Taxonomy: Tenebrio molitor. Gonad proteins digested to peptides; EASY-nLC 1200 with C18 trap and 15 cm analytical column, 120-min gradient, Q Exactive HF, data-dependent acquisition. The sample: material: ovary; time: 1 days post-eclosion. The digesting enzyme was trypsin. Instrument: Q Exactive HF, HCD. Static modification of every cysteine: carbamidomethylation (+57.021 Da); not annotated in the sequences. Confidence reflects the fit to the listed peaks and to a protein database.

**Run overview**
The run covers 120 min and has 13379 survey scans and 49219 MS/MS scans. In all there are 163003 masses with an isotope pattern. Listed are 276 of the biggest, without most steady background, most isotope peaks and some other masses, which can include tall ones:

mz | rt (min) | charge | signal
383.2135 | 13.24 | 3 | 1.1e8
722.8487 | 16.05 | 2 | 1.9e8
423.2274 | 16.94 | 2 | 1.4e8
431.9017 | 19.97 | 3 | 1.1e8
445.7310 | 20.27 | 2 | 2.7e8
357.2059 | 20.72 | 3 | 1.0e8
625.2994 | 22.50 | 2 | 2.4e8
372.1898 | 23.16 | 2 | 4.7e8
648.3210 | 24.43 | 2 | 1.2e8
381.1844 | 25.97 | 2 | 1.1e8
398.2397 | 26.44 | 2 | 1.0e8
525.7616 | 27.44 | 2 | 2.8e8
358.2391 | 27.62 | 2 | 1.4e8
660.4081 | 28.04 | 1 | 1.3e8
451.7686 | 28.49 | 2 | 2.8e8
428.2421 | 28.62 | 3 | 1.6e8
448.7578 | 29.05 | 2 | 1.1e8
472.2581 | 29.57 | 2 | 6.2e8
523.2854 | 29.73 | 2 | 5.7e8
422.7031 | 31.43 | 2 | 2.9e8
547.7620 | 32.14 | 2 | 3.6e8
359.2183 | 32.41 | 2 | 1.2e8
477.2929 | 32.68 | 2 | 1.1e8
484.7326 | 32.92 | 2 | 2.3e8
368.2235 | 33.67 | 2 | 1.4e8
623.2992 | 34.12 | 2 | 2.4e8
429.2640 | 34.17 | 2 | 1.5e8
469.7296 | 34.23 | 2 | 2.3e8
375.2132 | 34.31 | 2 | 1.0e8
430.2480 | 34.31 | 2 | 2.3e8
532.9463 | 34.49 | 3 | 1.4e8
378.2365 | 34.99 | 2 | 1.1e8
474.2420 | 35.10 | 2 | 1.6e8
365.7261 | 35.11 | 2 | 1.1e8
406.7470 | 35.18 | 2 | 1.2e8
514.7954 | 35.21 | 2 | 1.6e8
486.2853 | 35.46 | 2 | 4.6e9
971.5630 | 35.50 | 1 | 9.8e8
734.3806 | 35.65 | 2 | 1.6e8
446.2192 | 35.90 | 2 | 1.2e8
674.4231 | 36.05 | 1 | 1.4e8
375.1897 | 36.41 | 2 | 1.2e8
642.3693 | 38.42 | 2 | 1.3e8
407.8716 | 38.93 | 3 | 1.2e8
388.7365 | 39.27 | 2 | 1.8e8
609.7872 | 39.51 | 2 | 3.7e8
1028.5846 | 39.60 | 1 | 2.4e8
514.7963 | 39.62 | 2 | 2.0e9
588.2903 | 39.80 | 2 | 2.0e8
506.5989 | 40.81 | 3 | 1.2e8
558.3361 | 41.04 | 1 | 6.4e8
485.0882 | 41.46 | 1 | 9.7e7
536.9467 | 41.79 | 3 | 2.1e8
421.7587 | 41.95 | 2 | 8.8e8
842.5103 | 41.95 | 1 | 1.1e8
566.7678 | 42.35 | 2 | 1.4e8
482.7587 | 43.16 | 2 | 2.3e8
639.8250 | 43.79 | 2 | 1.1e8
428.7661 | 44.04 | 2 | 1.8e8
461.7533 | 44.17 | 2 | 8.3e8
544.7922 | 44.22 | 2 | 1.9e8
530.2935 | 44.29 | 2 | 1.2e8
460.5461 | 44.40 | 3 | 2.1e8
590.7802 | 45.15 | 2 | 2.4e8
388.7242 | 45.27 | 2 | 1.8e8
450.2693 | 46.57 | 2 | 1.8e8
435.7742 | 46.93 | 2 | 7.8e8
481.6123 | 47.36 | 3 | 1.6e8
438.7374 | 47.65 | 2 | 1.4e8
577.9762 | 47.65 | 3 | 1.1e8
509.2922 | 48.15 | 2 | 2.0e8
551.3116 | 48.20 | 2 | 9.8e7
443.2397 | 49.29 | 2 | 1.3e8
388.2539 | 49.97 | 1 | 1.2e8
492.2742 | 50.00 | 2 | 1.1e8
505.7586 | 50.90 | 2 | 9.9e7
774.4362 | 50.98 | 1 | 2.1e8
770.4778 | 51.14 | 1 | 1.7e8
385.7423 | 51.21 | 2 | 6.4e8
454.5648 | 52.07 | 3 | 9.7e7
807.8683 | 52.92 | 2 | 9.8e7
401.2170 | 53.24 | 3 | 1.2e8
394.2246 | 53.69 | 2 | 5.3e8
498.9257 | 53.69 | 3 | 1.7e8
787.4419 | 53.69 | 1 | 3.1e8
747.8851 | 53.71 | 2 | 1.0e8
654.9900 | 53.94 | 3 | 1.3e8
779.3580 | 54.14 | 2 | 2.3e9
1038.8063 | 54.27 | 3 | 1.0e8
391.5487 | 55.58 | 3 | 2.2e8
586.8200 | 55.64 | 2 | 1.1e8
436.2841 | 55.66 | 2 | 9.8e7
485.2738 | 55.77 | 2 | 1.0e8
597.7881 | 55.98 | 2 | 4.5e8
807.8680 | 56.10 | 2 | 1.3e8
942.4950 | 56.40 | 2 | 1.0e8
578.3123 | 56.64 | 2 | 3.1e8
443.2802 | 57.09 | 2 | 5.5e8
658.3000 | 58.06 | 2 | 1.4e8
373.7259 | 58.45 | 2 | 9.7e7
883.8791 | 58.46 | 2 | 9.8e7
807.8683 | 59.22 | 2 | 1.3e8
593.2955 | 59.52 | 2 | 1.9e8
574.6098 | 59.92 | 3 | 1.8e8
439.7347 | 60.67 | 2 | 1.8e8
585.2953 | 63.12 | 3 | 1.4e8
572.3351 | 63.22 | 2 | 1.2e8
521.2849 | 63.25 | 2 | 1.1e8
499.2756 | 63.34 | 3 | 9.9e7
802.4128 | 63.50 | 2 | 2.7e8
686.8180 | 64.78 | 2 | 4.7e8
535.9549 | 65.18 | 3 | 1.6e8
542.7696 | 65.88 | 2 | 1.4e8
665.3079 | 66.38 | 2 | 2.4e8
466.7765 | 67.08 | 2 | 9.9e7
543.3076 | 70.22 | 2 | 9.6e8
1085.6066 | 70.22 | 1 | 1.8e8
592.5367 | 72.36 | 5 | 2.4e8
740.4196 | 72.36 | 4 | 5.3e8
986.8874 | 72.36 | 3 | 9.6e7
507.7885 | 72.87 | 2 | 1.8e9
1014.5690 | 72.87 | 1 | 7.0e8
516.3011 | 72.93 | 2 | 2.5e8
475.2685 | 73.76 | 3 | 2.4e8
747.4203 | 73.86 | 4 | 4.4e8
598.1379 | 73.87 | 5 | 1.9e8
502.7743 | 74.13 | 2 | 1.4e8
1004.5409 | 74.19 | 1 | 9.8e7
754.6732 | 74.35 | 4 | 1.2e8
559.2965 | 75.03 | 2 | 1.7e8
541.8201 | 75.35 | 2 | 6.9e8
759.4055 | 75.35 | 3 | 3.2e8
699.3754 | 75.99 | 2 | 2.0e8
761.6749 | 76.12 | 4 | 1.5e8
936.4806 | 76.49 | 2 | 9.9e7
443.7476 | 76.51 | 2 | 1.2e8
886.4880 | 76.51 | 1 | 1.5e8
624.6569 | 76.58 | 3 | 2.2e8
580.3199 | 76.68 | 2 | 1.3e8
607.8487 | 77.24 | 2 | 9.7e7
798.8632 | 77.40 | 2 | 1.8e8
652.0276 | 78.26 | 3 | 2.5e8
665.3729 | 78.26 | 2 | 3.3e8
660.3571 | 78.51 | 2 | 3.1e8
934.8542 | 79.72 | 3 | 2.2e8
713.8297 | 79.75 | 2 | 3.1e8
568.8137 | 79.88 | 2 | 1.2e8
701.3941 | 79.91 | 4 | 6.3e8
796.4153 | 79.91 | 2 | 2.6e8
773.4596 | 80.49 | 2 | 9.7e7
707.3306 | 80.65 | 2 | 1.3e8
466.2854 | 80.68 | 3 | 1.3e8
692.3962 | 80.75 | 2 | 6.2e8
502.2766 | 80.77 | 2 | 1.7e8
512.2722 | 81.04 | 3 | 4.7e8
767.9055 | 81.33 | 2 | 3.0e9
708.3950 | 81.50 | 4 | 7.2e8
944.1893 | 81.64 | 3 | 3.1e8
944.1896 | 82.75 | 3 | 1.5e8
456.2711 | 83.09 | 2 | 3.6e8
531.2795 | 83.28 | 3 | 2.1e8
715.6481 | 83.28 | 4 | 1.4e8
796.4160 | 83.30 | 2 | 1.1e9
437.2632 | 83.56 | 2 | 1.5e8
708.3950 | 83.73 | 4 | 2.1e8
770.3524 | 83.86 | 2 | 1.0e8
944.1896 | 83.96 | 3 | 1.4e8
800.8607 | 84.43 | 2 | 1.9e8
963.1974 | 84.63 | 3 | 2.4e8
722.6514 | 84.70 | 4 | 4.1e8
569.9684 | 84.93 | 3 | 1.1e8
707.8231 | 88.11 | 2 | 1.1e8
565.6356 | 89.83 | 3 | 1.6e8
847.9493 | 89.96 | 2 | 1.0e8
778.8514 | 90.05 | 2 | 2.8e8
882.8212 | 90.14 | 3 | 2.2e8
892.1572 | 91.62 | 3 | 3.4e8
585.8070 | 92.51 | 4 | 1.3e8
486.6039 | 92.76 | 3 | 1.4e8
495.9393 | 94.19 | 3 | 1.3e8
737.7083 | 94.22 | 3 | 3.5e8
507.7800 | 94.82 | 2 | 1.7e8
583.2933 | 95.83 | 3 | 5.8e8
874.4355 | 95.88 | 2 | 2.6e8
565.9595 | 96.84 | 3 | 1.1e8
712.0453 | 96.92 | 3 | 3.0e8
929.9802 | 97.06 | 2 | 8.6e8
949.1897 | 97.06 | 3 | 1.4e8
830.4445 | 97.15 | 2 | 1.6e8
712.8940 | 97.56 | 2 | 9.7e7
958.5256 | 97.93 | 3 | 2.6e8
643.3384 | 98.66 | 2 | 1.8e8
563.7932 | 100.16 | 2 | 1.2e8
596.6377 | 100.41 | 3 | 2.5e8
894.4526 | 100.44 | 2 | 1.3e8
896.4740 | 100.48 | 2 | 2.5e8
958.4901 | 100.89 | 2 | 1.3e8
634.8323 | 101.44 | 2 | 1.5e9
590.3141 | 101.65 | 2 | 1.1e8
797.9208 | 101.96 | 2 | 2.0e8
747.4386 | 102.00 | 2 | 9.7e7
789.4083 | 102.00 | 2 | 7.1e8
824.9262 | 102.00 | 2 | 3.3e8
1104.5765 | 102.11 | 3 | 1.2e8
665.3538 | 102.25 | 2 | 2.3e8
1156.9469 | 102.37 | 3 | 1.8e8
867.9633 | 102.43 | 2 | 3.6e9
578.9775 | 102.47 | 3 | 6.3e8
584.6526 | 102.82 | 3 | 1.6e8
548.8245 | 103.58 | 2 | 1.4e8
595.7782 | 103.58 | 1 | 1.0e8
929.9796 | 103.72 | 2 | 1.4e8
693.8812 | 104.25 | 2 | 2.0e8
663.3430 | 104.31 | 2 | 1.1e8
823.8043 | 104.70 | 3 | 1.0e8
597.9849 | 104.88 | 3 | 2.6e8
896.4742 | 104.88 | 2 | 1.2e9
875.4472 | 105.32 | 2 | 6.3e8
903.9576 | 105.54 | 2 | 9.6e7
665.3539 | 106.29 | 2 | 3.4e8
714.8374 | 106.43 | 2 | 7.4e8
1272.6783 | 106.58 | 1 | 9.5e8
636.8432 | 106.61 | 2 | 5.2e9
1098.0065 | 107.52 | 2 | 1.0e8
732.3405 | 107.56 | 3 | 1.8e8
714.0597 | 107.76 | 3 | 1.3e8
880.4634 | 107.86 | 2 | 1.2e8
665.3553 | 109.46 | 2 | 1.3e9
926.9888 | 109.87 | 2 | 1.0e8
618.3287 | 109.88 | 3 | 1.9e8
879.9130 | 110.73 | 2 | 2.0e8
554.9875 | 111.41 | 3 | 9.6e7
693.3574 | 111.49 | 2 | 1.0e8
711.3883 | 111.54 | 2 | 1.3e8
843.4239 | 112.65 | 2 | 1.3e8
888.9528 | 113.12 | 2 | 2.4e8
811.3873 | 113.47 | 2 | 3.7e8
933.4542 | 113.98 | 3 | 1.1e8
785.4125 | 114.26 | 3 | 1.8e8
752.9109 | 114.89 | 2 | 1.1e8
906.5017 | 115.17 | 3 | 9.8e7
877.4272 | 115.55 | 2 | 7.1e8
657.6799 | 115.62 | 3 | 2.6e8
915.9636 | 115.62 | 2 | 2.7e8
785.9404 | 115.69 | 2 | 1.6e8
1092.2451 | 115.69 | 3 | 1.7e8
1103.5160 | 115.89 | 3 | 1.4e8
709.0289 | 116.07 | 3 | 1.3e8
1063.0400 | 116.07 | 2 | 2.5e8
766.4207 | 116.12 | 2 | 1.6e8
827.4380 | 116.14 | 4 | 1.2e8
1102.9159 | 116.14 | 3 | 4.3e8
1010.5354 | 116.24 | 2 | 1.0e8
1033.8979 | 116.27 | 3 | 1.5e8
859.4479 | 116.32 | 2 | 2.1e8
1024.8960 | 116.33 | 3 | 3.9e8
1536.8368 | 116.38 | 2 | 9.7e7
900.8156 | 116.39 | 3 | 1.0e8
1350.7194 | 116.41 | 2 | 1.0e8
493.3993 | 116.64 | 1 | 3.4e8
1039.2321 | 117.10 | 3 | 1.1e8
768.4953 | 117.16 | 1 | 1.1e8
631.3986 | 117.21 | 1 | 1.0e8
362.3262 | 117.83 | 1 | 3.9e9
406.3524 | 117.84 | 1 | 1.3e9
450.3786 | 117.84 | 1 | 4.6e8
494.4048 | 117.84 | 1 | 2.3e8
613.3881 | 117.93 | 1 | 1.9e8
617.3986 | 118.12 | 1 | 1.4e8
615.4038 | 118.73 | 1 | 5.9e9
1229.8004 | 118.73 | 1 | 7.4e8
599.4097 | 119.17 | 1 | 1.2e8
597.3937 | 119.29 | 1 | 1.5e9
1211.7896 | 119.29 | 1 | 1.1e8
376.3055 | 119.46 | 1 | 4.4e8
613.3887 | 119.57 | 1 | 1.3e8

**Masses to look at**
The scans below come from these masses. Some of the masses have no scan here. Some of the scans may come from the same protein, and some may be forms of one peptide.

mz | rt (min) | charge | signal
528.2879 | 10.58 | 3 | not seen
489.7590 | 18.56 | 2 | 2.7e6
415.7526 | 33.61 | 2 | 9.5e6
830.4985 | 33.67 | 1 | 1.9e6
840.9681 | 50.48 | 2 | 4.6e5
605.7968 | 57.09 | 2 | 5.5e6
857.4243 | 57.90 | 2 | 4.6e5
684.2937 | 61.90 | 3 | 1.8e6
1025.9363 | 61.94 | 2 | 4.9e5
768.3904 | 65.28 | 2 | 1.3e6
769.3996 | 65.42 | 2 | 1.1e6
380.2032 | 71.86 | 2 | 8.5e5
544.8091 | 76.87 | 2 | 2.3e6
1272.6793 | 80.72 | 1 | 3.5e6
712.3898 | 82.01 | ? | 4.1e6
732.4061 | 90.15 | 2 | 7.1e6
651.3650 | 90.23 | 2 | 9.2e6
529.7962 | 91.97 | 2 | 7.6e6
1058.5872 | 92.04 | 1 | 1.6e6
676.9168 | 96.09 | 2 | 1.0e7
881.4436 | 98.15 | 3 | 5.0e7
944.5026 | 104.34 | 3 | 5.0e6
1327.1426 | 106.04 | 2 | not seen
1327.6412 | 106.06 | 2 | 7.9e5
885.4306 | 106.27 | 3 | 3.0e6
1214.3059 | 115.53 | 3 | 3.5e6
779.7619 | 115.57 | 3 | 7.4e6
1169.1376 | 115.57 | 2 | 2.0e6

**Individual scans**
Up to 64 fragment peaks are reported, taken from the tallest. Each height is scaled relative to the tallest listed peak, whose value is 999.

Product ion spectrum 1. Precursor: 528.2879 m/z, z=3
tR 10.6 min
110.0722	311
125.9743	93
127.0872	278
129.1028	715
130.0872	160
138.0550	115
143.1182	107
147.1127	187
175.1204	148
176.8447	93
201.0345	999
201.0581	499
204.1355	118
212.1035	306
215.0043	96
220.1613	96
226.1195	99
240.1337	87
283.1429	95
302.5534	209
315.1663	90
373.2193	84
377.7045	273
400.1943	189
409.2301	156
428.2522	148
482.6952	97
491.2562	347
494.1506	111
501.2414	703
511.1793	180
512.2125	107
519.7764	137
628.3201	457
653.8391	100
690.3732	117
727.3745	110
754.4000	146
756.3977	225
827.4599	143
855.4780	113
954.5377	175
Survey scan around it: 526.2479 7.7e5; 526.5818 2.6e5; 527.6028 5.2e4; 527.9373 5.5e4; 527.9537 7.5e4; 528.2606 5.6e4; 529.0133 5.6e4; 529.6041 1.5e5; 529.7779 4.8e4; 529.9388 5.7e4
Likeliest peptide: TTSRPVNVVHSTQR selected as M+1 [highly likely]
From: Large proline-rich protein BAG6 (GEV33_004862, A0A8J6LFB1)
Assignments: 175.1204 y1; 491.2562 y4; 628.3201 y5; 727.3745 y6; 690.3732 y12(2+); 756.3977 b7; 855.4780 b8; 954.5377 b9; 110.0722 imm(H)

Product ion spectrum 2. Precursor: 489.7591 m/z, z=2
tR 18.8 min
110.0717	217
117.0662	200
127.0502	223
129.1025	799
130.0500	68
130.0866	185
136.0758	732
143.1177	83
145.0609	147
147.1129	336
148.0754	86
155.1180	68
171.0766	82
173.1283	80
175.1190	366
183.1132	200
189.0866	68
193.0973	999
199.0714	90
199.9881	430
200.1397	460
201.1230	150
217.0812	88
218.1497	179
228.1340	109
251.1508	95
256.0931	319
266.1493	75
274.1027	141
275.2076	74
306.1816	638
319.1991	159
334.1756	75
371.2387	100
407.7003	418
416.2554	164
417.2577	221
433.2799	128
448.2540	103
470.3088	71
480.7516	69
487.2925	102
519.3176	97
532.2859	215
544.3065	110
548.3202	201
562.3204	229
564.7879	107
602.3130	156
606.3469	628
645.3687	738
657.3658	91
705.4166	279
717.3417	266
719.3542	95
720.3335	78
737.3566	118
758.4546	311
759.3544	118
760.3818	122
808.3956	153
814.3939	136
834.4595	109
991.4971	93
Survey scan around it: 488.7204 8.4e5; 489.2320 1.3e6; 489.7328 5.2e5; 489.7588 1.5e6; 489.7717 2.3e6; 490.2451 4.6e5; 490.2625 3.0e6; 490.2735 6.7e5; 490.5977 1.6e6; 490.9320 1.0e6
Likeliest peptide: GSEVSSLTAK [almost certain]
From: Protein-L-isoaspartate(D-aspartate) O-methyltransferase (GEV33_011710, A0A8J6HA86)
Assignments: 147.1129 y1; 218.1497 y2; 319.1991 y3; 519.3176 y5; 606.3469 y6; 705.4166 y7; 834.4595 y8; 145.0609 b2; 274.1027 b3; 129.1025 y1-H2O; 130.0866 y1-NH3; 200.1397 y2-H2O; 201.1230 y2-NH3; 127.0502 b2-H2O; 256.0931 b3-H2O; 814.3939 b9-H2O; 117.0662 a2; 480.7516 parent-H2O(2+)

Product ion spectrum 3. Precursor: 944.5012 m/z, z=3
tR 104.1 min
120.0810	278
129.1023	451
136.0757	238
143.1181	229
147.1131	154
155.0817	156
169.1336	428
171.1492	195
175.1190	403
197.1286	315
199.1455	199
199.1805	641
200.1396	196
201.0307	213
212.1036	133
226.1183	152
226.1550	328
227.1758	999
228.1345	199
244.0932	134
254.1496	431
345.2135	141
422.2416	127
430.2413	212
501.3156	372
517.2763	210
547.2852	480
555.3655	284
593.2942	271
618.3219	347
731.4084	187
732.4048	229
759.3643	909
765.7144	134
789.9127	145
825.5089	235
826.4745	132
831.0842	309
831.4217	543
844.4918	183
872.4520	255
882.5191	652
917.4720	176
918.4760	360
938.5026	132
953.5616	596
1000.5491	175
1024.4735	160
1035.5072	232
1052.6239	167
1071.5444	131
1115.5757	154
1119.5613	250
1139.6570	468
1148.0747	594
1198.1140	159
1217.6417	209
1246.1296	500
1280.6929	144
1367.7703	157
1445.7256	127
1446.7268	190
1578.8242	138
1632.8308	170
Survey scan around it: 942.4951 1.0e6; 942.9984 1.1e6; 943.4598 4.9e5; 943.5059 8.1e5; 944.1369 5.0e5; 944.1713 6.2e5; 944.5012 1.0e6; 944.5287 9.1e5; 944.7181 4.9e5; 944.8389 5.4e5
Likeliest peptide: LIIPVGPAGGDQQLEQVDKLPDGSVER selected as M+1 [highly likely]
From: Protein-L-isoaspartate(D-aspartate) O-methyltransferase (GEV33_011710, A0A8J6HA86)
Assignments: 175.1190 y1; 547.2852 y5; 759.3643 y7; 872.4520 y8; 1000.5491 y9; 1115.5757 y10; 1035.5072 y19(2+); 1119.5613 y21(2+); 1148.0747 y22(2+); 1246.1296 y24(2+); 831.0842 y24(3+); 227.1758 b2; 199.1805 a2; 938.5026 parent-NH3(3+); 226.1183 internal-GPA; 254.1496 internal-PVG; 422.2416 internal-PVGPA; 831.4217 y24(3+)+i

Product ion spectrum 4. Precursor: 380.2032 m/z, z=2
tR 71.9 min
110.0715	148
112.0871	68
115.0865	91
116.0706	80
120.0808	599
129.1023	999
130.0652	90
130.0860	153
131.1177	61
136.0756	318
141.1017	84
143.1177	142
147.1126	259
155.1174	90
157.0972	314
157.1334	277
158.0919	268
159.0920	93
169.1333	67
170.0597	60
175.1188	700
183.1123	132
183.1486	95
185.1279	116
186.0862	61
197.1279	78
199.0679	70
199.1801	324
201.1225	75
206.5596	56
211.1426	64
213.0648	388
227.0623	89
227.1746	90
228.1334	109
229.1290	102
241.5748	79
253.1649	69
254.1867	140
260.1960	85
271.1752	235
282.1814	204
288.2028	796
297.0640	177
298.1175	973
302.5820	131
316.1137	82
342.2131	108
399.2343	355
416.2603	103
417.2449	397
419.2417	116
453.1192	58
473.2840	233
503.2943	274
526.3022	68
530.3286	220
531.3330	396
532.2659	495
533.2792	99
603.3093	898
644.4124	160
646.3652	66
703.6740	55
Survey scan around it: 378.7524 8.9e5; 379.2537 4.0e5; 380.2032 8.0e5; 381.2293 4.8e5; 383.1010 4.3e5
Likeliest peptide: GVADEIR [almost certain]
From: Uncharacterized protein (GEV33_011865, A0A8J6HAW3)
Assignments: 175.1188 y1; 288.2028 y2; 417.2449 y3; 603.3093 y5; 157.0972 b2; 228.1334 b3; 158.0919 y1-NH3; 271.1752 y2-NH3; 399.2343 y3-H2O; 129.1023 a2; 316.1137 internal-ADE; 112.0871 imm(R-NH3)

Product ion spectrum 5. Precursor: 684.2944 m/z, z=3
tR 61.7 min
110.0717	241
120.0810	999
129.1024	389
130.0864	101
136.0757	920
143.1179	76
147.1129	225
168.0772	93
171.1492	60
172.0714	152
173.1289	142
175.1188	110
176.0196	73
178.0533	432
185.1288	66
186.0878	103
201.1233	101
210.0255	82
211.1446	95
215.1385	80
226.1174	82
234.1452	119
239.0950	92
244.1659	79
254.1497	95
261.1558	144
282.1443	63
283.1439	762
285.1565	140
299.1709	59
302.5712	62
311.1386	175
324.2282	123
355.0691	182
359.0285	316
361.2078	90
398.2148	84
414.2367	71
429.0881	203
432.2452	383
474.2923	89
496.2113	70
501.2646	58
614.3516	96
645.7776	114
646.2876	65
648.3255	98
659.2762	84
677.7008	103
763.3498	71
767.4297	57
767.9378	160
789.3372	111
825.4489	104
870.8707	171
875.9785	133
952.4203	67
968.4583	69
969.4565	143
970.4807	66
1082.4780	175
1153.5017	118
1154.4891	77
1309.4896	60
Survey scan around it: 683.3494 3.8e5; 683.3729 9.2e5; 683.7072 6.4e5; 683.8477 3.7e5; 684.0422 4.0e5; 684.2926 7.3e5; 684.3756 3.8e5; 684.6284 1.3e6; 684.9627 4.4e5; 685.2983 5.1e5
Likeliest peptide: FYYTGEHAGFDDSEPTSK [almost certain]
From: Protein-L-isoaspartate(D-aspartate) O-methyltransferase (GEV33_011710, A0A8J6HA86)
Assignments: 147.1129 y1; 234.1452 y2; 432.2452 y4; 648.3255 y6; 763.3498 y7; 1082.4780 y10; 1153.5017 y11; 645.7776 y12(2+); 789.3372 y15(2+); 870.8707 y16(2+); 311.1386 b2; 129.1024 y1-H2O; 130.0864 y1-NH3; 414.2367 y4-H2O; 283.1439 a2; 110.0717 imm(H); 120.0810 imm(F); 136.0757 imm(Y)

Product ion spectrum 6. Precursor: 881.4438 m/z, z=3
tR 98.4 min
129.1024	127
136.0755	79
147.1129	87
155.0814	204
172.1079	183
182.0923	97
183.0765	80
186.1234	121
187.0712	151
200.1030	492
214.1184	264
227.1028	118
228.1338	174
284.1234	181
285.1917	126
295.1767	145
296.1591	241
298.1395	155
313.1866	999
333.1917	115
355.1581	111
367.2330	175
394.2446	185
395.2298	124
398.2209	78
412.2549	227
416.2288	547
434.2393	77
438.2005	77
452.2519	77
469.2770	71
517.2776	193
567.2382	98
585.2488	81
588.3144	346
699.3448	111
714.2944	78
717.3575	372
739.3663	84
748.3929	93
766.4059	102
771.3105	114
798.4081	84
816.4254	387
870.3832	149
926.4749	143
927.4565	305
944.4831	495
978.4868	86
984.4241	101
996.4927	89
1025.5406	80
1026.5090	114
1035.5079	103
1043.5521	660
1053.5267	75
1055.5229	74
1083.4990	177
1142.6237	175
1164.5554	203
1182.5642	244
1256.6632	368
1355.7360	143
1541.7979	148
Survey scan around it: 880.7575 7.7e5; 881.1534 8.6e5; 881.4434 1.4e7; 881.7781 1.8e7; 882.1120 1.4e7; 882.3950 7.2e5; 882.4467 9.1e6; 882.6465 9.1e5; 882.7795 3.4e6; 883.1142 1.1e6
Likeliest peptide: unidentified

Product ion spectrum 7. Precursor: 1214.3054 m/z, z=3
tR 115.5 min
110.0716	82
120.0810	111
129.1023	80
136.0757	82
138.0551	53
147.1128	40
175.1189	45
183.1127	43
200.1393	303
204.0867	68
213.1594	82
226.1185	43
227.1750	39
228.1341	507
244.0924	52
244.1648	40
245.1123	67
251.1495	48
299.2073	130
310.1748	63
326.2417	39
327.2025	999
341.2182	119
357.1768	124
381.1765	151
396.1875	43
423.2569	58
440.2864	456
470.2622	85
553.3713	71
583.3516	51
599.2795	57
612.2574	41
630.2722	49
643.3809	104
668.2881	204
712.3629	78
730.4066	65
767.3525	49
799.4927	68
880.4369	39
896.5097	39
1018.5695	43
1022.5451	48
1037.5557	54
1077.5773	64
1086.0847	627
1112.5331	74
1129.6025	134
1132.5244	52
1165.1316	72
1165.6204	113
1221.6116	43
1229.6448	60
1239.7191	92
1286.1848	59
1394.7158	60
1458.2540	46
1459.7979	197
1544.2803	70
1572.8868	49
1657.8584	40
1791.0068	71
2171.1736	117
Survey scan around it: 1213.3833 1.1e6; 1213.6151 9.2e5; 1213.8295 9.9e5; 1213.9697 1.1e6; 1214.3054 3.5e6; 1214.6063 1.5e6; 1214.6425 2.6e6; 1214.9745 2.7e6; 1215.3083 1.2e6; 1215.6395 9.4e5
Likeliest peptide: NLVLIGDGATDLEASPPADAFIGYGGNVIRPTVQAK selected as M+1 [almost certain]
From: Protein-L-isoaspartate(D-aspartate) O-methyltransferase (GEV33_011710, A0A8J6HA86)
Assignments: 147.1128 y1; 643.3809 y6; 799.4927 y7; 1239.7191 y12; 1459.7979 y14; 730.4066 y14(2+); 1572.8868 y15; 1791.0068 y17; 1037.5557 y20(2+); 2171.1736 y21; 1086.0847 y21(2+); 1129.6025 y22(2+); 1165.1316 y23(2+); 1229.6448 y24(2+); 1286.1848 y25(2+); 1458.2540 y29(2+); 1544.2803 y31(2+); 228.1341 b2; 327.2025 b3; 440.2864 b4; 553.3713 b5; 129.1023 y1-H2O; 1077.5773 y21-NH3(2+); 310.1748 b3-NH3; 423.2569 b4-NH3; 1165.6204 b12-NH3; 200.1393 a2; 299.2073 a3; 213.1594 internal-LV; 227.1750 internal-LI; 244.0924 internal-DGA; 326.2417 internal-LVL; 381.1765 internal-PPAD; 599.2795 internal-PPADAF; 120.0810 imm(F); 136.0757 imm(Y)

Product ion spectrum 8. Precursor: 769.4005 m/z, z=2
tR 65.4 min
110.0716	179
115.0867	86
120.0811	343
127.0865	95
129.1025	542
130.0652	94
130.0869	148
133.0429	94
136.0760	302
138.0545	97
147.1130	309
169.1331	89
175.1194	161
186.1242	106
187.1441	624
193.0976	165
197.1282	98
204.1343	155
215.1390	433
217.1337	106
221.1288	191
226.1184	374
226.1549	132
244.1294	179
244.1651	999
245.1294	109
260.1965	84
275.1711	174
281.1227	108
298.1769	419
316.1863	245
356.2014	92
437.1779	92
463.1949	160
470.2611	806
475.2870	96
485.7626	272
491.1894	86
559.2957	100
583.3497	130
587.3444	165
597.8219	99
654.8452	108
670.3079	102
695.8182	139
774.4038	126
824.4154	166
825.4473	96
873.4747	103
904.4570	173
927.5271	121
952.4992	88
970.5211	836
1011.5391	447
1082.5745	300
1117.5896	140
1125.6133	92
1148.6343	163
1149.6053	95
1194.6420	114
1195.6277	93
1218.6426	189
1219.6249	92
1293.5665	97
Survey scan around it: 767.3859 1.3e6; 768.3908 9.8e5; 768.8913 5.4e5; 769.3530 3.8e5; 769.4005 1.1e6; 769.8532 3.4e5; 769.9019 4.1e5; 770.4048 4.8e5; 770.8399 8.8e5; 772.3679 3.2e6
Likeliest peptide: GNGPQAGEELLPEPK selected as M+2 [about even]; else GN(deam)GPQAGEELLPEPK selected as M+1 [less likely]
A deamidated peptide is hard to tell from a heavier isotope of the unmodified one.
From: ubiquitinyl hydrolase 1 (GEV33_008832, A0A8J6HFV1), if the peptide is right
Assignments under the best match: 147.1130 y1; 244.1651 y2; 470.2611 y4; 583.3497 y5; 1011.5391 y9; 1082.5745 y10; 129.1025 y1-H2O; 130.0869 y1-NH3; 226.1549 y2-H2O; 437.1779 b5-NH3

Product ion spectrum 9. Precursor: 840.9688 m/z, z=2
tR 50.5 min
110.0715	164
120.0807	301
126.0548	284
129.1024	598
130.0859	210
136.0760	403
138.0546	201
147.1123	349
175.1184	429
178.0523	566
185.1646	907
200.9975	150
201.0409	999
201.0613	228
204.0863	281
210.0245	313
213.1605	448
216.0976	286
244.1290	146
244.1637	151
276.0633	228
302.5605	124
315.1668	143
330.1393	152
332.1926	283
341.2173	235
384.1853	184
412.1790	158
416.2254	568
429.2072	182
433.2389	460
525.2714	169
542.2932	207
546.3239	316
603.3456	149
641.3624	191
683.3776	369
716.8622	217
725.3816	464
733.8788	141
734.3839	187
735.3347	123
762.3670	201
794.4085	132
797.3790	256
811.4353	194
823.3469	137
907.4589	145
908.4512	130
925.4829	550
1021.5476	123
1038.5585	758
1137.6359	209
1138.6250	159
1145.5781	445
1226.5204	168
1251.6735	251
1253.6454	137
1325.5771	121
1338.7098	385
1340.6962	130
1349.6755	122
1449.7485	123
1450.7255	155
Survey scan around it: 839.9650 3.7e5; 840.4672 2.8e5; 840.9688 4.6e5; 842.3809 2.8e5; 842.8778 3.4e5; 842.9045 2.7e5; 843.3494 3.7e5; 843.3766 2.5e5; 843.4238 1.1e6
Likeliest peptide: LVQSNVLNQHLTGQK selected as M+2 [almost certain]
From: Uncharacterized protein (GEV33_009539, A0A8J6HF54)
Assignments: 147.1123 y1; 332.1926 y3; 433.2389 y4; 546.3239 y5; 683.3776 y6; 811.4353 y7; 925.4829 y8; 1038.5585 y9; 1137.6359 y10; 1251.6735 y11; 1338.7098 y12; 733.8788 y13(2+); 213.1605 b2; 341.2173 b3; 542.2932 b5; 641.3624 b6; 129.1024 y1-H2O; 130.0859 y1-NH3; 315.1668 y3-NH3; 794.4085 y7-NH3; 907.4589 y8-H2O; 908.4512 y8-NH3; 1021.5476 y9-NH3; 1449.7485 y13-NH3; 725.3816 y13-NH3(2+); 525.2714 b5-NH3; 185.1646 a2; 216.0976 internal-QS; 330.1393 internal-QSN; 429.2072 internal-VQSN; 110.0715 imm(H); 734.3839 y13(2+)+i

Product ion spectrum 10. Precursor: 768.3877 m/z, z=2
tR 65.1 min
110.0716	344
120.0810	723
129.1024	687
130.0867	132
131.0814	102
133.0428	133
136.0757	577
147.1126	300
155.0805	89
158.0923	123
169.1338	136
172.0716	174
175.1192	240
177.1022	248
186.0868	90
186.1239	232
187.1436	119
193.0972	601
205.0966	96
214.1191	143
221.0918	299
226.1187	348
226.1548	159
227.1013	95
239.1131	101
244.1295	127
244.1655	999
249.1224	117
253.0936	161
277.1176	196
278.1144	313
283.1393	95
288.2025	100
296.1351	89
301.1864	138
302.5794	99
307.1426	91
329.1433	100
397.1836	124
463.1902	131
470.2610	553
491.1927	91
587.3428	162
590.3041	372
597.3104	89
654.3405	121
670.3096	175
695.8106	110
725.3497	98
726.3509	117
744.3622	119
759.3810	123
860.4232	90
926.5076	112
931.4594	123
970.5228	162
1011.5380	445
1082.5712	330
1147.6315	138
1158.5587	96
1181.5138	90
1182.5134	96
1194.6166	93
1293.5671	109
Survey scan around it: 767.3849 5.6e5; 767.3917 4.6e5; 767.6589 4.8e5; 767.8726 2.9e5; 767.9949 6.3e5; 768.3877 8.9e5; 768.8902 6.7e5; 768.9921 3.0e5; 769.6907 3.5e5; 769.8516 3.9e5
Likeliest peptide: GNGPQAGEELLPEPK [almost certain]
From: ubiquitinyl hydrolase 1 (GEV33_008832, A0A8J6HFV1)
Assignments: 147.1126 y1; 244.1655 y2; 470.2610 y4; 1011.5380 y9; 1082.5712 y10; 654.3405 y12(2+); 172.0716 b2; 129.1024 y1-H2O; 130.0867 y1-NH3; 226.1548 y2-H2O; 597.3104 y11-NH3(2+); 759.3810 parent-H2O(2+); 283.1393 internal-GPQ; 397.1836 internal-NGPQ

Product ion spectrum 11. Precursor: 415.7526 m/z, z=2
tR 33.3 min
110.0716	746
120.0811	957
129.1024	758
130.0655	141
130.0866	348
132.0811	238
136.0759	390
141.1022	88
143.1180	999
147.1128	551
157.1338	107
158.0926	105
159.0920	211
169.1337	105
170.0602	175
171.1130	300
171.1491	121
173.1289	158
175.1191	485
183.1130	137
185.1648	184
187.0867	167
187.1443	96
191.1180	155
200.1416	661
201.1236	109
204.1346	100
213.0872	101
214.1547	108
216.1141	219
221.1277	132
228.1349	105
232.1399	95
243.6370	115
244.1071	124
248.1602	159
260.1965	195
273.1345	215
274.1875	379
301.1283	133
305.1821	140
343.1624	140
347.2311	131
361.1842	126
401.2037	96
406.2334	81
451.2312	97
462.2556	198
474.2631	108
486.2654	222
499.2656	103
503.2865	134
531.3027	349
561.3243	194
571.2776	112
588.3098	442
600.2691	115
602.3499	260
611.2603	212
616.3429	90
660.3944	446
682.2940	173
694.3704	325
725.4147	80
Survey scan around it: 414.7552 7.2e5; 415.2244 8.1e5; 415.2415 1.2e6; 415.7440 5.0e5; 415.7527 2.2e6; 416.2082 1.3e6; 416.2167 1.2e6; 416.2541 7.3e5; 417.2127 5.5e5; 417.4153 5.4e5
Likeliest peptide: AVVVDSLK [highly likely]
From: Protein-L-isoaspartate(D-aspartate) O-methyltransferase (GEV33_011710, A0A8J6HA86)
Assignments: 147.1128 y1; 260.1965 y2; 347.2311 y3; 462.2556 y4; 561.3243 y5; 660.3944 y6; 171.1130 b2; 129.1024 y1-H2O; 130.0866 y1-NH3; 143.1180 a2; 401.2037 internal-VVDS

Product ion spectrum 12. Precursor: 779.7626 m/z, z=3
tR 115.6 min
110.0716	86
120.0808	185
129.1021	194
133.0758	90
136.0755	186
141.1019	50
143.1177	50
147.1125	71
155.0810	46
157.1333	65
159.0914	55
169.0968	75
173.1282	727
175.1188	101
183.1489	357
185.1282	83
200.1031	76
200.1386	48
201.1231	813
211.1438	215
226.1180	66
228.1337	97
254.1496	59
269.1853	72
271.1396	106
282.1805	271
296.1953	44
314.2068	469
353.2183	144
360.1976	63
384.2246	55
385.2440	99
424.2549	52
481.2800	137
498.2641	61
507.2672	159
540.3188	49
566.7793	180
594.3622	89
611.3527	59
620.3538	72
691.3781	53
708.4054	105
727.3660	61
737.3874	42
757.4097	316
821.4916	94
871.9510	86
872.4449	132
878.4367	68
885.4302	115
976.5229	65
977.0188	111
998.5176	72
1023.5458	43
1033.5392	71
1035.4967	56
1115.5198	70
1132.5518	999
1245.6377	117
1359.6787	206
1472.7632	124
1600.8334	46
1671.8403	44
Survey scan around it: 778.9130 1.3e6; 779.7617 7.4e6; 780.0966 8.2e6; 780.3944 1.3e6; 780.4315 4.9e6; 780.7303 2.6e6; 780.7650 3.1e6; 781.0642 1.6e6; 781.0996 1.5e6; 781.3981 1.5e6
Likeliest peptide: SIIAPIAAQLNIPYDHIFANR [almost certain]
From: Protein-L-isoaspartate(D-aspartate) O-methyltransferase (GEV33_011710, A0A8J6HA86)
Assignments: 175.1188 y1; 360.1976 y3; 507.2672 y4; 620.3538 y5; 757.4097 y6; 1035.4967 y8; 1132.5518 y9; 566.7793 y9(2+); 1245.6377 y10; 1359.6787 y11; 1472.7632 y12; 1600.8334 y13; 871.9510 y15(2+); 977.0188 y17(2+); 201.1231 b2; 314.2068 b3; 385.2440 b4; 1115.5198 y9-NH3; 296.1953 b3-H2O; 173.1282 a2; 141.1019 internal-AP-CO; 157.1333 internal-IA-CO; 169.0968 internal-AP; 183.1489 internal-PI-CO; 185.1282 internal-IA; 200.1031 internal-AQ; 200.1386 internal-LN-CO; 211.1438 internal-PI; 228.1337 internal-LN; 271.1396 internal-AAQ; 282.1805 internal-IAP; 353.2183 internal-APIA; 384.2246 internal-IAAQ; 481.2800 internal-PIAAQ; 594.3622 internal-PIAAQL; 110.0716 imm(H); 120.0808 imm(F); 136.0755 imm(Y); 872.4449 y15(2+)+i

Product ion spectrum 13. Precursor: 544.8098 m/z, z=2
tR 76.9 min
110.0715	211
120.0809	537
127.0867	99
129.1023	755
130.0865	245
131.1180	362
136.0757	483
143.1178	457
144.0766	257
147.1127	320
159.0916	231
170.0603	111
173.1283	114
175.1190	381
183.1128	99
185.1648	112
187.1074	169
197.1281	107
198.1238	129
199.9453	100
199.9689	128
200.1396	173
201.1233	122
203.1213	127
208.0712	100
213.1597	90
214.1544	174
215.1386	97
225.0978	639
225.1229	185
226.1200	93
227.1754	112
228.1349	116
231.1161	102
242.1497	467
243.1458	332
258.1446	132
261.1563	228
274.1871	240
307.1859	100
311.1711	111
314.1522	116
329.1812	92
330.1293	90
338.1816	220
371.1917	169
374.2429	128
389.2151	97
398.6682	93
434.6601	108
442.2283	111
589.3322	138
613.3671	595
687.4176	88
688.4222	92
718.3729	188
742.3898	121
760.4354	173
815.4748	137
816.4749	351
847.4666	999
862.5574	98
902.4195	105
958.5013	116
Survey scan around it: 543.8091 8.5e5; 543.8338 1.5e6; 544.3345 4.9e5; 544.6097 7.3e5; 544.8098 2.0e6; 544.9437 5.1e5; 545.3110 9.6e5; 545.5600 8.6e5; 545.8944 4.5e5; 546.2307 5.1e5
Likeliest peptide: LQSFPIEVR [almost certain]
From: Large proline-rich protein BAG6 (GEV33_004862, A0A8J6LFB1)
Assignments: 175.1190 y1; 274.1871 y2; 613.3671 y5; 307.1859 y5(2+); 760.4354 y6; 847.4666 y7; 242.1497 b2; 329.1812 b3; 958.5013 y8-NH3; 225.1229 b2-NH3; 311.1711 b3-H2O; 214.1544 a2; 120.0809 imm(F)

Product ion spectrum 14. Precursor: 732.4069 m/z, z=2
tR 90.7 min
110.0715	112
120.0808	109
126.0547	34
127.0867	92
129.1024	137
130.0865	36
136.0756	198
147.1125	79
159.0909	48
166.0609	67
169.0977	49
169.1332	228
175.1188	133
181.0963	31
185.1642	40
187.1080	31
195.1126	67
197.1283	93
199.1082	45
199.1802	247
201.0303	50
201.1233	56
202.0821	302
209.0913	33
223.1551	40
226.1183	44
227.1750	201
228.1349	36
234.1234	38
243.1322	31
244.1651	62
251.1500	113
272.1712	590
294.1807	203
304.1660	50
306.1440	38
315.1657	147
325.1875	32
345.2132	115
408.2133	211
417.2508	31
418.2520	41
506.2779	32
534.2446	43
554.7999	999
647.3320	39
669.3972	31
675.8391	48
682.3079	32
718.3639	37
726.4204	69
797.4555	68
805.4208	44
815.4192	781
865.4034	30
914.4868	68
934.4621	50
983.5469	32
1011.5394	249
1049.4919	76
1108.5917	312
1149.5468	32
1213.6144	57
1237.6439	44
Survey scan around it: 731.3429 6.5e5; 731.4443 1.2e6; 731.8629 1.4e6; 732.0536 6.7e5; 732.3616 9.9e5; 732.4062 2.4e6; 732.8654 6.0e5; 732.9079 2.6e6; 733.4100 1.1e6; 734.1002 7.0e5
Likeliest peptide: ILEPPVPALCAQR [almost certain]
From: Transposase Tc1-like domain-containing protein (GEV33_004016, A0A8J6HQ92)
Assignments: 175.1188 y1; 534.2446 y4; 647.3320 y5; 718.3639 y6; 815.4192 y7; 408.2133 y7(2+); 914.4868 y8; 1011.5394 y9; 506.2779 y9(2+); 1108.5917 y10; 554.7999 y10(2+); 1237.6439 y11; 227.1750 b2; 199.1802 a2; 169.0977 internal-PA; 169.1332 internal-PV-CO; 195.1126 internal-PP; 197.1283 internal-PV; 243.1322 internal-LE; 294.1807 internal-PPV

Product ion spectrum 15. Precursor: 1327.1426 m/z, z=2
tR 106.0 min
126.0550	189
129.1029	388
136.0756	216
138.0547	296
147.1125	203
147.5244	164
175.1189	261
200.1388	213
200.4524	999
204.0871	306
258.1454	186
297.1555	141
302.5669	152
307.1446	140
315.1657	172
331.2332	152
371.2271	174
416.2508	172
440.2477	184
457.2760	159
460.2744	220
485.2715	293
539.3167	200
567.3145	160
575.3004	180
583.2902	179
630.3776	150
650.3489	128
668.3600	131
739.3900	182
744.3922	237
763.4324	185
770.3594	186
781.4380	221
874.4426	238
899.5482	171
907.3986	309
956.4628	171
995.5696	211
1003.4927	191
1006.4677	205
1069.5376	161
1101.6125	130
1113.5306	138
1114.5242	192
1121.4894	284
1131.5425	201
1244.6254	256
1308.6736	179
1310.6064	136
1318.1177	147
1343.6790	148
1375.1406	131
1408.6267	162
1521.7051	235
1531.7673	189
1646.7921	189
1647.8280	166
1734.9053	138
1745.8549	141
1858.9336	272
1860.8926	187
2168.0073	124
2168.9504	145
Likeliest peptide: KADAVCFDVDSTVIQEEGIDELAK selected as M+1 [almost certain]
From: Protein-L-isoaspartate(D-aspartate) O-methyltransferase (GEV33_011710, A0A8J6HA86)
Assignments: 147.1125 y1; 331.2332 y3; 460.2744 y4; 575.3004 y5; 874.4426 y8; 1003.4927 y9; 1131.5425 y10; 1244.6254 y11; 1343.6790 y12; 1531.7673 y14; 1646.7921 y15; 1745.8549 y16; 1860.8926 y17; 2168.0073 y19; 200.1388 b2; 315.1657 b3; 485.2715 b5; 907.3986 b8; 1006.4677 b9; 1121.4894 b10; 1408.6267 b13; 1521.7051 b14; 129.1029 y1-H2O; 1113.5306 y10-H2O; 1114.5242 y10-NH3; 297.1555 b3-H2O; 457.2760 a5; 1318.1177 parent-NH3(2+)

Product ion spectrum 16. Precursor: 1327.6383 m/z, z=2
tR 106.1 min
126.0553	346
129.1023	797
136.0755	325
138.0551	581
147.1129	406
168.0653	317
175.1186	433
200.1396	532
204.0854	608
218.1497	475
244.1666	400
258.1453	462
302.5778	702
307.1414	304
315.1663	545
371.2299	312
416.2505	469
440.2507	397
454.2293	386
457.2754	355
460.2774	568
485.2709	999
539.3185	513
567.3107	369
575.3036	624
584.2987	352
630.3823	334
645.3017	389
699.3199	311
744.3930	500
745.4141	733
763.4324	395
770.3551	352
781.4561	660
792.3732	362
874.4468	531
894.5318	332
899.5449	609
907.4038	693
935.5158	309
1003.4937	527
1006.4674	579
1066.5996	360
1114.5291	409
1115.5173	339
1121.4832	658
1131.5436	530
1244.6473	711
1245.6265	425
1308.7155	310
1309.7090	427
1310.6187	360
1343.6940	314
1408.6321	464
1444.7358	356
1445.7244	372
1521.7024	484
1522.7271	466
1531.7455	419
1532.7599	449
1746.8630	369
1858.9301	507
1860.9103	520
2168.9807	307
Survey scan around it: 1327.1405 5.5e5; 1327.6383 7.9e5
Likeliest peptide: KADAVCFDVDSTVIQEEGIDELAK selected as M+2 [more likely than not]; else KADAVCFDVDSTVIQ(deam)EEGIDELAK selected as M+1 [less likely]
A deamidated peptide is hard to tell from a heavier isotope of the unmodified one.
From: Protein-L-isoaspartate(D-aspartate) O-methyltransferase (GEV33_011710, A0A8J6HA86)
Assignments under the best match: 147.1129 y1; 218.1497 y2; 460.2774 y4; 575.3036 y5; 745.4141 y7; 874.4468 y8; 1003.4937 y9; 1131.5436 y10; 1244.6473 y11; 1343.6940 y12; 1444.7358 y13; 1860.9103 y17; 200.1396 b2; 315.1663 b3; 485.2709 b5; 645.3017 b6; 792.3732 b7; 907.4038 b8; 1006.4674 b9; 1121.4832 b10; 1408.6321 b13; 1521.7024 b14; 129.1023 y1-H2O; 1114.5291 y10-NH3; 457.2754 a5

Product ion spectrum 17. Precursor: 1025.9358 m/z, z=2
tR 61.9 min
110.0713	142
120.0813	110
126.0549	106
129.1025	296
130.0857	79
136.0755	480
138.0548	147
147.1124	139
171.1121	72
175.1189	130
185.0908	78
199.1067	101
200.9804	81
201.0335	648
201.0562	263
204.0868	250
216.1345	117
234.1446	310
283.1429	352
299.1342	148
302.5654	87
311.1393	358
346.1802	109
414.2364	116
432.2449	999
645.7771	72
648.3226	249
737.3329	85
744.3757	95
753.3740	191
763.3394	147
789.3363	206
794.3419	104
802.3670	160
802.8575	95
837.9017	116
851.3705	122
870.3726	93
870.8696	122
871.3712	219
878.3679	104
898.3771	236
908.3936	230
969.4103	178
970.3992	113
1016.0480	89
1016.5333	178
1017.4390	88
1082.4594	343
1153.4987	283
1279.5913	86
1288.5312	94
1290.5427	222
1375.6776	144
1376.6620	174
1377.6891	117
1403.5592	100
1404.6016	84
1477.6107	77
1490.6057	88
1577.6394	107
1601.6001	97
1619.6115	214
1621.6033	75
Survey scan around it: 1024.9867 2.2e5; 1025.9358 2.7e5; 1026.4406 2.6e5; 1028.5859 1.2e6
The same neutral mass as scan 5, in a different charge state and at about the same time. The peaks in common include scan 5's y4, y6, y7, y10, y11, y12(2+), y15(2+) and y16(2+).
Likeliest peptide: FYYTGEHAGFDDSEPTSK [almost certain]
From: Protein-L-isoaspartate(D-aspartate) O-methyltransferase (GEV33_011710, A0A8J6HA86)
Assignments: 147.1124 y1; 234.1446 y2; 432.2449 y4; 648.3226 y6; 763.3394 y7; 878.3679 y8; 1082.4594 y10; 1153.4987 y11; 1290.5427 y12; 645.7771 y12(2+); 789.3363 y15(2+); 870.8696 y16(2+); 311.1393 b2; 898.3771 b7; 969.4103 b8; 1288.5312 b11; 1403.5592 b12; 1490.6057 b13; 1619.6115 b14; 129.1025 y1-H2O; 130.0857 y1-NH3; 216.1345 y2-H2O; 414.2364 y4-H2O; 1601.6001 b14-H2O; 283.1429 a2; 870.3726 a7; 1017.4390 parent-NH3(2+); 171.1121 internal-PT-CO; 199.1067 internal-PT; 110.0713 imm(H); 120.0813 imm(F); 136.0755 imm(Y); 871.3712 y16(2+)+i

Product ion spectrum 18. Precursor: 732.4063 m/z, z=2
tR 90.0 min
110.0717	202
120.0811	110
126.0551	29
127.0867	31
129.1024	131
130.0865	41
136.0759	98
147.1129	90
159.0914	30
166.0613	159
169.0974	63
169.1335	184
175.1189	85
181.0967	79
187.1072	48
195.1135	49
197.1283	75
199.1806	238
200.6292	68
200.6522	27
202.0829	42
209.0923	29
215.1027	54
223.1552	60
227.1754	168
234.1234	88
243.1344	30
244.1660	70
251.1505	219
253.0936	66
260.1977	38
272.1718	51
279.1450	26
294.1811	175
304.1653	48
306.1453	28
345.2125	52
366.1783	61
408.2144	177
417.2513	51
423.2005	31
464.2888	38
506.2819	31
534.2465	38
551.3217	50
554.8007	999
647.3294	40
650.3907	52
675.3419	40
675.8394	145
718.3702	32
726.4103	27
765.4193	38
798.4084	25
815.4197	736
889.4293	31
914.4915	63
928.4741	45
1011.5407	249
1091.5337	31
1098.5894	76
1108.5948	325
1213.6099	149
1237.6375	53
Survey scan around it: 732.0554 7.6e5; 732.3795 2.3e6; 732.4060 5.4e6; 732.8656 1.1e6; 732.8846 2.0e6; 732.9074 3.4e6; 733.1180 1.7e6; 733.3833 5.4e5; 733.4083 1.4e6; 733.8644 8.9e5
The same precursor as scan 14. Shared peaks include scan 14's y6, y7, y7(2+), y8, y9, y10, y10(2+) and y11.
Likeliest peptide: ILEPPVPALCAQR [almost certain]
From: Transposase Tc1-like domain-containing protein (GEV33_004016, A0A8J6HQ92)
Assignments: 175.1189 y1; 534.2465 y4; 647.3294 y5; 718.3702 y6; 815.4197 y7; 408.2144 y7(2+); 914.4915 y8; 1011.5407 y9; 1108.5948 y10; 554.8007 y10(2+); 1237.6375 y11; 227.1754 b2; 199.1806 a2; 169.0974 internal-PA; 169.1335 internal-PV-CO; 195.1135 internal-PP; 197.1283 internal-PV; 243.1344 internal-LE; 294.1811 internal-PPV

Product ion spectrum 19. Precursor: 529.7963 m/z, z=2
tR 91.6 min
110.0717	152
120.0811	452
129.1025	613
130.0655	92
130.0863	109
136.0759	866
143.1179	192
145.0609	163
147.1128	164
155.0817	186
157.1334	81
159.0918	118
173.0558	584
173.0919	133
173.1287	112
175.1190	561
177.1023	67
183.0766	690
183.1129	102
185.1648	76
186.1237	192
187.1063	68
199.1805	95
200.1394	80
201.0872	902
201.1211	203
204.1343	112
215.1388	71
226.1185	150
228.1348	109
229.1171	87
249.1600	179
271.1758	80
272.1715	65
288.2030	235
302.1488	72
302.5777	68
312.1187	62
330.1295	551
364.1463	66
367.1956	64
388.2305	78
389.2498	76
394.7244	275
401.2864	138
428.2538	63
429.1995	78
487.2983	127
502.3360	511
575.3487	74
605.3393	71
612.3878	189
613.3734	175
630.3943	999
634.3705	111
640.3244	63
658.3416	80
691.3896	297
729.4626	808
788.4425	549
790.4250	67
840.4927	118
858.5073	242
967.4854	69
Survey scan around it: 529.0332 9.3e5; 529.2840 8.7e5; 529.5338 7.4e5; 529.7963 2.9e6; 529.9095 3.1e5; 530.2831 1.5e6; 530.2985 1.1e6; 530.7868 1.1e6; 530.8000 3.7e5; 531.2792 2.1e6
Likeliest peptide: (ac)-SAEVQTILR [almost certain]
From: Protein-L-isoaspartate(D-aspartate) O-methyltransferase (GEV33_011710, A0A8J6HA86)
Assignments: 175.1190 y1; 288.2030 y2; 401.2864 y3; 502.3360 y4; 630.3943 y5; 729.4626 y6; 858.5073 y7; 201.0872 b2; 330.1295 b3; 429.1995 b4; 271.1758 y2-NH3; 612.3878 y5-H2O; 613.3734 y5-NH3; 840.4927 y7-H2O; 183.0766 b2-H2O; 312.1187 b3-H2O; 173.0919 a2; 200.1394 internal-VQ-CO; 215.1388 internal-TI; 228.1348 internal-VQ; 229.1171 internal-EV

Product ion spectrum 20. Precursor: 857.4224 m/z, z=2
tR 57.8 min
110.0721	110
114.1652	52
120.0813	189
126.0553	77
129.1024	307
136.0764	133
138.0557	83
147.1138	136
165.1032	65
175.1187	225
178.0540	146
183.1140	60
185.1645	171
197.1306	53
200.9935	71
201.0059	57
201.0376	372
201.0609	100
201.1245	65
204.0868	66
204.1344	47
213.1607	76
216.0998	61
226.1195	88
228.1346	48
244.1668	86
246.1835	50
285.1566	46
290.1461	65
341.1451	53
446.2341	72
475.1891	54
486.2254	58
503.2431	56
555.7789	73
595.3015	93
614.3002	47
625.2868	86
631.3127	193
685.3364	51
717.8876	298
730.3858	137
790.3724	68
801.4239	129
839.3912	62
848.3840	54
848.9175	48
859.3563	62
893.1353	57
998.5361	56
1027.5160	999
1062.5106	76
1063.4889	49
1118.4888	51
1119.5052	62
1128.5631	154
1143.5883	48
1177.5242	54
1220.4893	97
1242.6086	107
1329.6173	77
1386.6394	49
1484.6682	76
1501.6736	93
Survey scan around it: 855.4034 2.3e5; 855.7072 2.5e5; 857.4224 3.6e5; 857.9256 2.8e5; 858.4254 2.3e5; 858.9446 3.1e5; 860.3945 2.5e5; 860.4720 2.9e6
Likeliest peptide: VLDGSNTPEAVNAGVDR [almost certain]
From: Large proline-rich protein BAG6 (GEV33_004862, A0A8J6LFB1)
Assignments: 175.1187 y1; 290.1461 y2; 446.2341 y4; 631.3127 y6; 730.3858 y7; 801.4239 y8; 1027.5160 y10; 1128.5631 y11; 1242.6086 y12; 1329.6173 y13; 1386.6394 y14; 1501.6736 y15; 213.1607 b2; 614.3002 y6-NH3; 555.7789 y11-H2O(2+); 1484.6682 y15-NH3; 185.1645 a2; 848.9175 parent-NH3(2+); 216.0998 internal-NT; 228.1346 internal-AGV; 285.1566 internal-AVN

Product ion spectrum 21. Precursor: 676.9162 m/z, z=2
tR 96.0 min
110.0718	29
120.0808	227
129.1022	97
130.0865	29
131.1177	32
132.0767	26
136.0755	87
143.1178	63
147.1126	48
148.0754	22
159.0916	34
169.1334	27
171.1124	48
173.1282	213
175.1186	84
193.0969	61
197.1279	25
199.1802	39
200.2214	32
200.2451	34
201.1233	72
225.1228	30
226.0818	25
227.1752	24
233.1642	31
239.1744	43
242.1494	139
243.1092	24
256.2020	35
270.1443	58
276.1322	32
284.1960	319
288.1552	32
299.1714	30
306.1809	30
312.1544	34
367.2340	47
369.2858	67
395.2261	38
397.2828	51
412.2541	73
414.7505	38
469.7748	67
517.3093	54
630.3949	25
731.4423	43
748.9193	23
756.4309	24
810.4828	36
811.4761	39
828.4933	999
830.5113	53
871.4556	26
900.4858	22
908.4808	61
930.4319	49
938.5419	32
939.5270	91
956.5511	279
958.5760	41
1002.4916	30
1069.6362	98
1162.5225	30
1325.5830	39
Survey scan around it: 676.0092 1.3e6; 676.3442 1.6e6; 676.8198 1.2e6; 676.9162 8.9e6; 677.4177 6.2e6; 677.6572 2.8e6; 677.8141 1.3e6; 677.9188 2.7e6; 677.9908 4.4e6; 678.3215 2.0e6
Likeliest peptide: LGIIQPTLTQIR [almost certain]
From: Protein-L-isoaspartate(D-aspartate) O-methyltransferase (GEV33_011710, A0A8J6HA86)
Assignments: 175.1186 y1; 517.3093 y4; 630.3949 y5; 731.4423 y6; 828.4933 y7; 414.7505 y7(2+); 956.5511 y8; 1069.6362 y9; 171.1124 b2; 284.1960 b3; 397.2828 b4; 810.4828 y7-H2O; 811.4761 y7-NH3; 938.5419 y8-H2O; 939.5270 y8-NH3; 469.7748 y8-H2O(2+); 143.1178 a2; 256.2020 a3; 369.2858 a4; 199.1802 internal-II-CO; 227.1752 internal-II; 242.1494 internal-IQ; 412.2541 internal-GIIQ

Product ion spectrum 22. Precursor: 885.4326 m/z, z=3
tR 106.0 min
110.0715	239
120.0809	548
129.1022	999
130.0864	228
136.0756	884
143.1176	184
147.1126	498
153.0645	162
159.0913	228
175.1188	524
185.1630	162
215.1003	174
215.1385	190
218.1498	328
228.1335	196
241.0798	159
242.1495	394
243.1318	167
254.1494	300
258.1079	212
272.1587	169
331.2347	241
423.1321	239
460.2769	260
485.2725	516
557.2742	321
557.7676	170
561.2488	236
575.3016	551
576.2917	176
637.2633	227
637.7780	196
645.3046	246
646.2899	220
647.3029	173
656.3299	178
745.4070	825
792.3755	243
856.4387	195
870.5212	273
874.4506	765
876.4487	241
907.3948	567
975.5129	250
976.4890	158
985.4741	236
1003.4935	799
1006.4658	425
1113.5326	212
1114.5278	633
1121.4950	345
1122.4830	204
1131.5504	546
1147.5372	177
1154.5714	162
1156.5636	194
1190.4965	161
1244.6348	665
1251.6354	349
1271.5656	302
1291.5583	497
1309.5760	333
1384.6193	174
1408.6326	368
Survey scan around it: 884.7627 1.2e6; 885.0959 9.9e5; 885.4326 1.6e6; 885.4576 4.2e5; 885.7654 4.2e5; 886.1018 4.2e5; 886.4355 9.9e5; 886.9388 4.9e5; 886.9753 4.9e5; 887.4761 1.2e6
Likeliest peptide: KADAVCFDVDSTVIQEEGIDELAK selected as M+2 [almost certain]
From: Protein-L-isoaspartate(D-aspartate) O-methyltransferase (GEV33_011710, A0A8J6HA86)
Assignments: 147.1126 y1; 218.1498 y2; 331.2347 y3; 460.2769 y4; 575.3016 y5; 745.4070 y7; 874.4506 y8; 1003.4935 y9; 1131.5504 y10; 1244.6348 y11; 485.2725 b5; 645.3046 b6; 792.3755 b7; 907.3948 b8; 1006.4658 b9; 1121.4950 b10; 561.2488 b10(2+); 1309.5760 b12; 1408.6326 b13; 129.1022 y1-H2O; 130.0864 y1-NH3; 856.4387 y8-H2O; 985.4741 y9-H2O; 1113.5326 y10-H2O; 1114.5278 y10-NH3; 557.2742 y10-H2O(2+); 557.7676 y10-NH3(2+); 1291.5583 b12-H2O; 646.2899 b12-H2O(2+); 215.1003 internal-DV; 215.1385 internal-EL-CO; 242.1495 internal-IQ; 243.1318 internal-EL; 258.1079 internal-QE; 423.1321 internal-CFD; 120.0809 imm(F)

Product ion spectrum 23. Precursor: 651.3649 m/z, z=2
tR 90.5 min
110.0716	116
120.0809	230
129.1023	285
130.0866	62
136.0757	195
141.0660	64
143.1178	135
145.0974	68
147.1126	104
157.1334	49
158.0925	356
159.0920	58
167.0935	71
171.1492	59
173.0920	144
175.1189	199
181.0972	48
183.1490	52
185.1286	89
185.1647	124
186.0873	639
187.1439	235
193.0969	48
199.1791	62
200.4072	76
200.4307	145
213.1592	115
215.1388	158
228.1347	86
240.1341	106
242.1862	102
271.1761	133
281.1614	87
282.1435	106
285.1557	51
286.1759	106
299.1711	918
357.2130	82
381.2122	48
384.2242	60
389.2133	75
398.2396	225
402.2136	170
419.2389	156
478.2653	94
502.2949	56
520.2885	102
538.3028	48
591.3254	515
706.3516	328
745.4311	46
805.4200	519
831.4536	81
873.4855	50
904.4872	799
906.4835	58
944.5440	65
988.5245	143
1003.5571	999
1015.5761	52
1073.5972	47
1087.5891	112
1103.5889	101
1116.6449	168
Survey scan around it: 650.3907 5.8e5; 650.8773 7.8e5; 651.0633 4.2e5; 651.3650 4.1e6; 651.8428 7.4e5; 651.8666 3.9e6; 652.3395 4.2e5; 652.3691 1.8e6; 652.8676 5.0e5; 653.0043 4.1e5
Likeliest peptide: TLVDQCLILAR [more likely than not]
From: Large proline-rich protein BAG6 (GEV33_004862, A0A8J6LFB1), if the peptide is right
Assignments: 175.1189 y1; 745.4311 y6; 873.4855 y7; 988.5245 y8; 1087.5891 y9; 215.1388 b2; 158.0925 y1-NH3; 187.1439 a2

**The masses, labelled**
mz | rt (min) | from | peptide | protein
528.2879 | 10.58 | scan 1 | TTSRPVNVVHSTQR selected as M+1 | Large proline-rich protein BAG6 (A0A8J6LFB1)
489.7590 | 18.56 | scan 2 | GSEVSSLTAK | Protein-L-isoaspartate(D-aspartate) O-methyltransferase (A0A8J6HA86)
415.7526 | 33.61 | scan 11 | AVVVDSLK | Protein-L-isoaspartate(D-aspartate) O-methyltransferase (A0A8J6HA86)
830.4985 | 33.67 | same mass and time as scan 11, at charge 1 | AVVVDSLK | Protein-L-isoaspartate(D-aspartate) O-methyltransferase (A0A8J6HA86)
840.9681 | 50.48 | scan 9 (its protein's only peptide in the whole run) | LVQSNVLNQHLTGQK selected as M+2 | Uncharacterized protein (A0A8J6HF54) (rests on one peptide)
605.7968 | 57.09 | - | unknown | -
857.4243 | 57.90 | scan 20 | VLDGSNTPEAVNAGVDR | Large proline-rich protein BAG6 (A0A8J6LFB1)
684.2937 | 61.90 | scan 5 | FYYTGEHAGFDDSEPTSK | Protein-L-isoaspartate(D-aspartate) O-methyltransferase (A0A8J6HA86)
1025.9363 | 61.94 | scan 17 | FYYTGEHAGFDDSEPTSK | Protein-L-isoaspartate(D-aspartate) O-methyltransferase (A0A8J6HA86)
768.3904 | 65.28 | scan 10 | GNGPQAGEELLPEPK | ubiquitinyl hydrolase 1 (A0A8J6HFV1)
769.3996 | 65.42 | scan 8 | GNGPQAGEELLPEPK selected as M+2 (uncertain) | ubiquitinyl hydrolase 1 (A0A8J6HFV1), if the peptide is right
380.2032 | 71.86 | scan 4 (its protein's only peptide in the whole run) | GVADEIR | Uncharacterized protein (A0A8J6HAW3) (rests on one peptide)
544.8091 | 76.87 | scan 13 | LQSFPIEVR | Large proline-rich protein BAG6 (A0A8J6LFB1)
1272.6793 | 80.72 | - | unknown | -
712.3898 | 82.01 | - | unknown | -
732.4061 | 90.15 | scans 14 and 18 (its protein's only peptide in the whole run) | ILEPPVPALCAQR | Transposase Tc1-like domain-containing protein (A0A8J6HQ92) (rests on one peptide)
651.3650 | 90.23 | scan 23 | TLVDQCLILAR (uncertain) | Large proline-rich protein BAG6 (A0A8J6LFB1), if the peptide is right
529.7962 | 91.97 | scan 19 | (ac)-SAEVQTILR | Protein-L-isoaspartate(D-aspartate) O-methyltransferase (A0A8J6HA86)
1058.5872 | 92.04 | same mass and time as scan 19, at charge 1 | (ac)-SAEVQTILR | Protein-L-isoaspartate(D-aspartate) O-methyltransferase (A0A8J6HA86)
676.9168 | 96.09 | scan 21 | LGIIQPTLTQIR | Protein-L-isoaspartate(D-aspartate) O-methyltransferase (A0A8J6HA86)
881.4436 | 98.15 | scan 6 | unknown | -
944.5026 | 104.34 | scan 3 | LIIPVGPAGGDQQLEQVDKLPDGSVER selected as M+1 | Protein-L-isoaspartate(D-aspartate) O-methyltransferase (A0A8J6HA86)
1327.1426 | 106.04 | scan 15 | KADAVCFDVDSTVIQEEGIDELAK selected as M+1 | Protein-L-isoaspartate(D-aspartate) O-methyltransferase (A0A8J6HA86)
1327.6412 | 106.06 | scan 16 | KADAVCFDVDSTVIQEEGIDELAK selected as M+2 (uncertain) | Protein-L-isoaspartate(D-aspartate) O-methyltransferase (A0A8J6HA86)
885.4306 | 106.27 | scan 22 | KADAVCFDVDSTVIQEEGIDELAK selected as M+2 | Protein-L-isoaspartate(D-aspartate) O-methyltransferase (A0A8J6HA86)
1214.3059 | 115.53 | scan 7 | NLVLIGDGATDLEASPPADAFIGYGGNVIRPTVQAK selected as M+1 | Protein-L-isoaspartate(D-aspartate) O-methyltransferase (A0A8J6HA86)
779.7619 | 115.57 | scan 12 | SIIAPIAAQLNIPYDHIFANR | Protein-L-isoaspartate(D-aspartate) O-methyltransferase (A0A8J6HA86)
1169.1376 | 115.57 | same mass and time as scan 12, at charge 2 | SIIAPIAAQLNIPYDHIFANR | Protein-L-isoaspartate(D-aspartate) O-methyltransferase (A0A8J6HA86)

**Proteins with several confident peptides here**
- Scans 1, 13 and 20: 3 peptides of Large proline-rich protein BAG6 (GEV33_004862, A0A8J6LFB1). These scans cover residues 3-25 and 410-426 of its 764 residues. Scan 23 may belong here too.
- Scans 2, 3, 5, 7, 11, 12, 15, 16, 17, 19, 21 and 22: 9 peptides of Protein-L-isoaspartate(D-aspartate) O-methyltransferase (GEV33_011710, A0A8J6HA86). These scans cover residues 2-34, 39-48, 64-75, 112-132, 135-152, 157-164, 171-206 and 425-451 of its 1101 residues.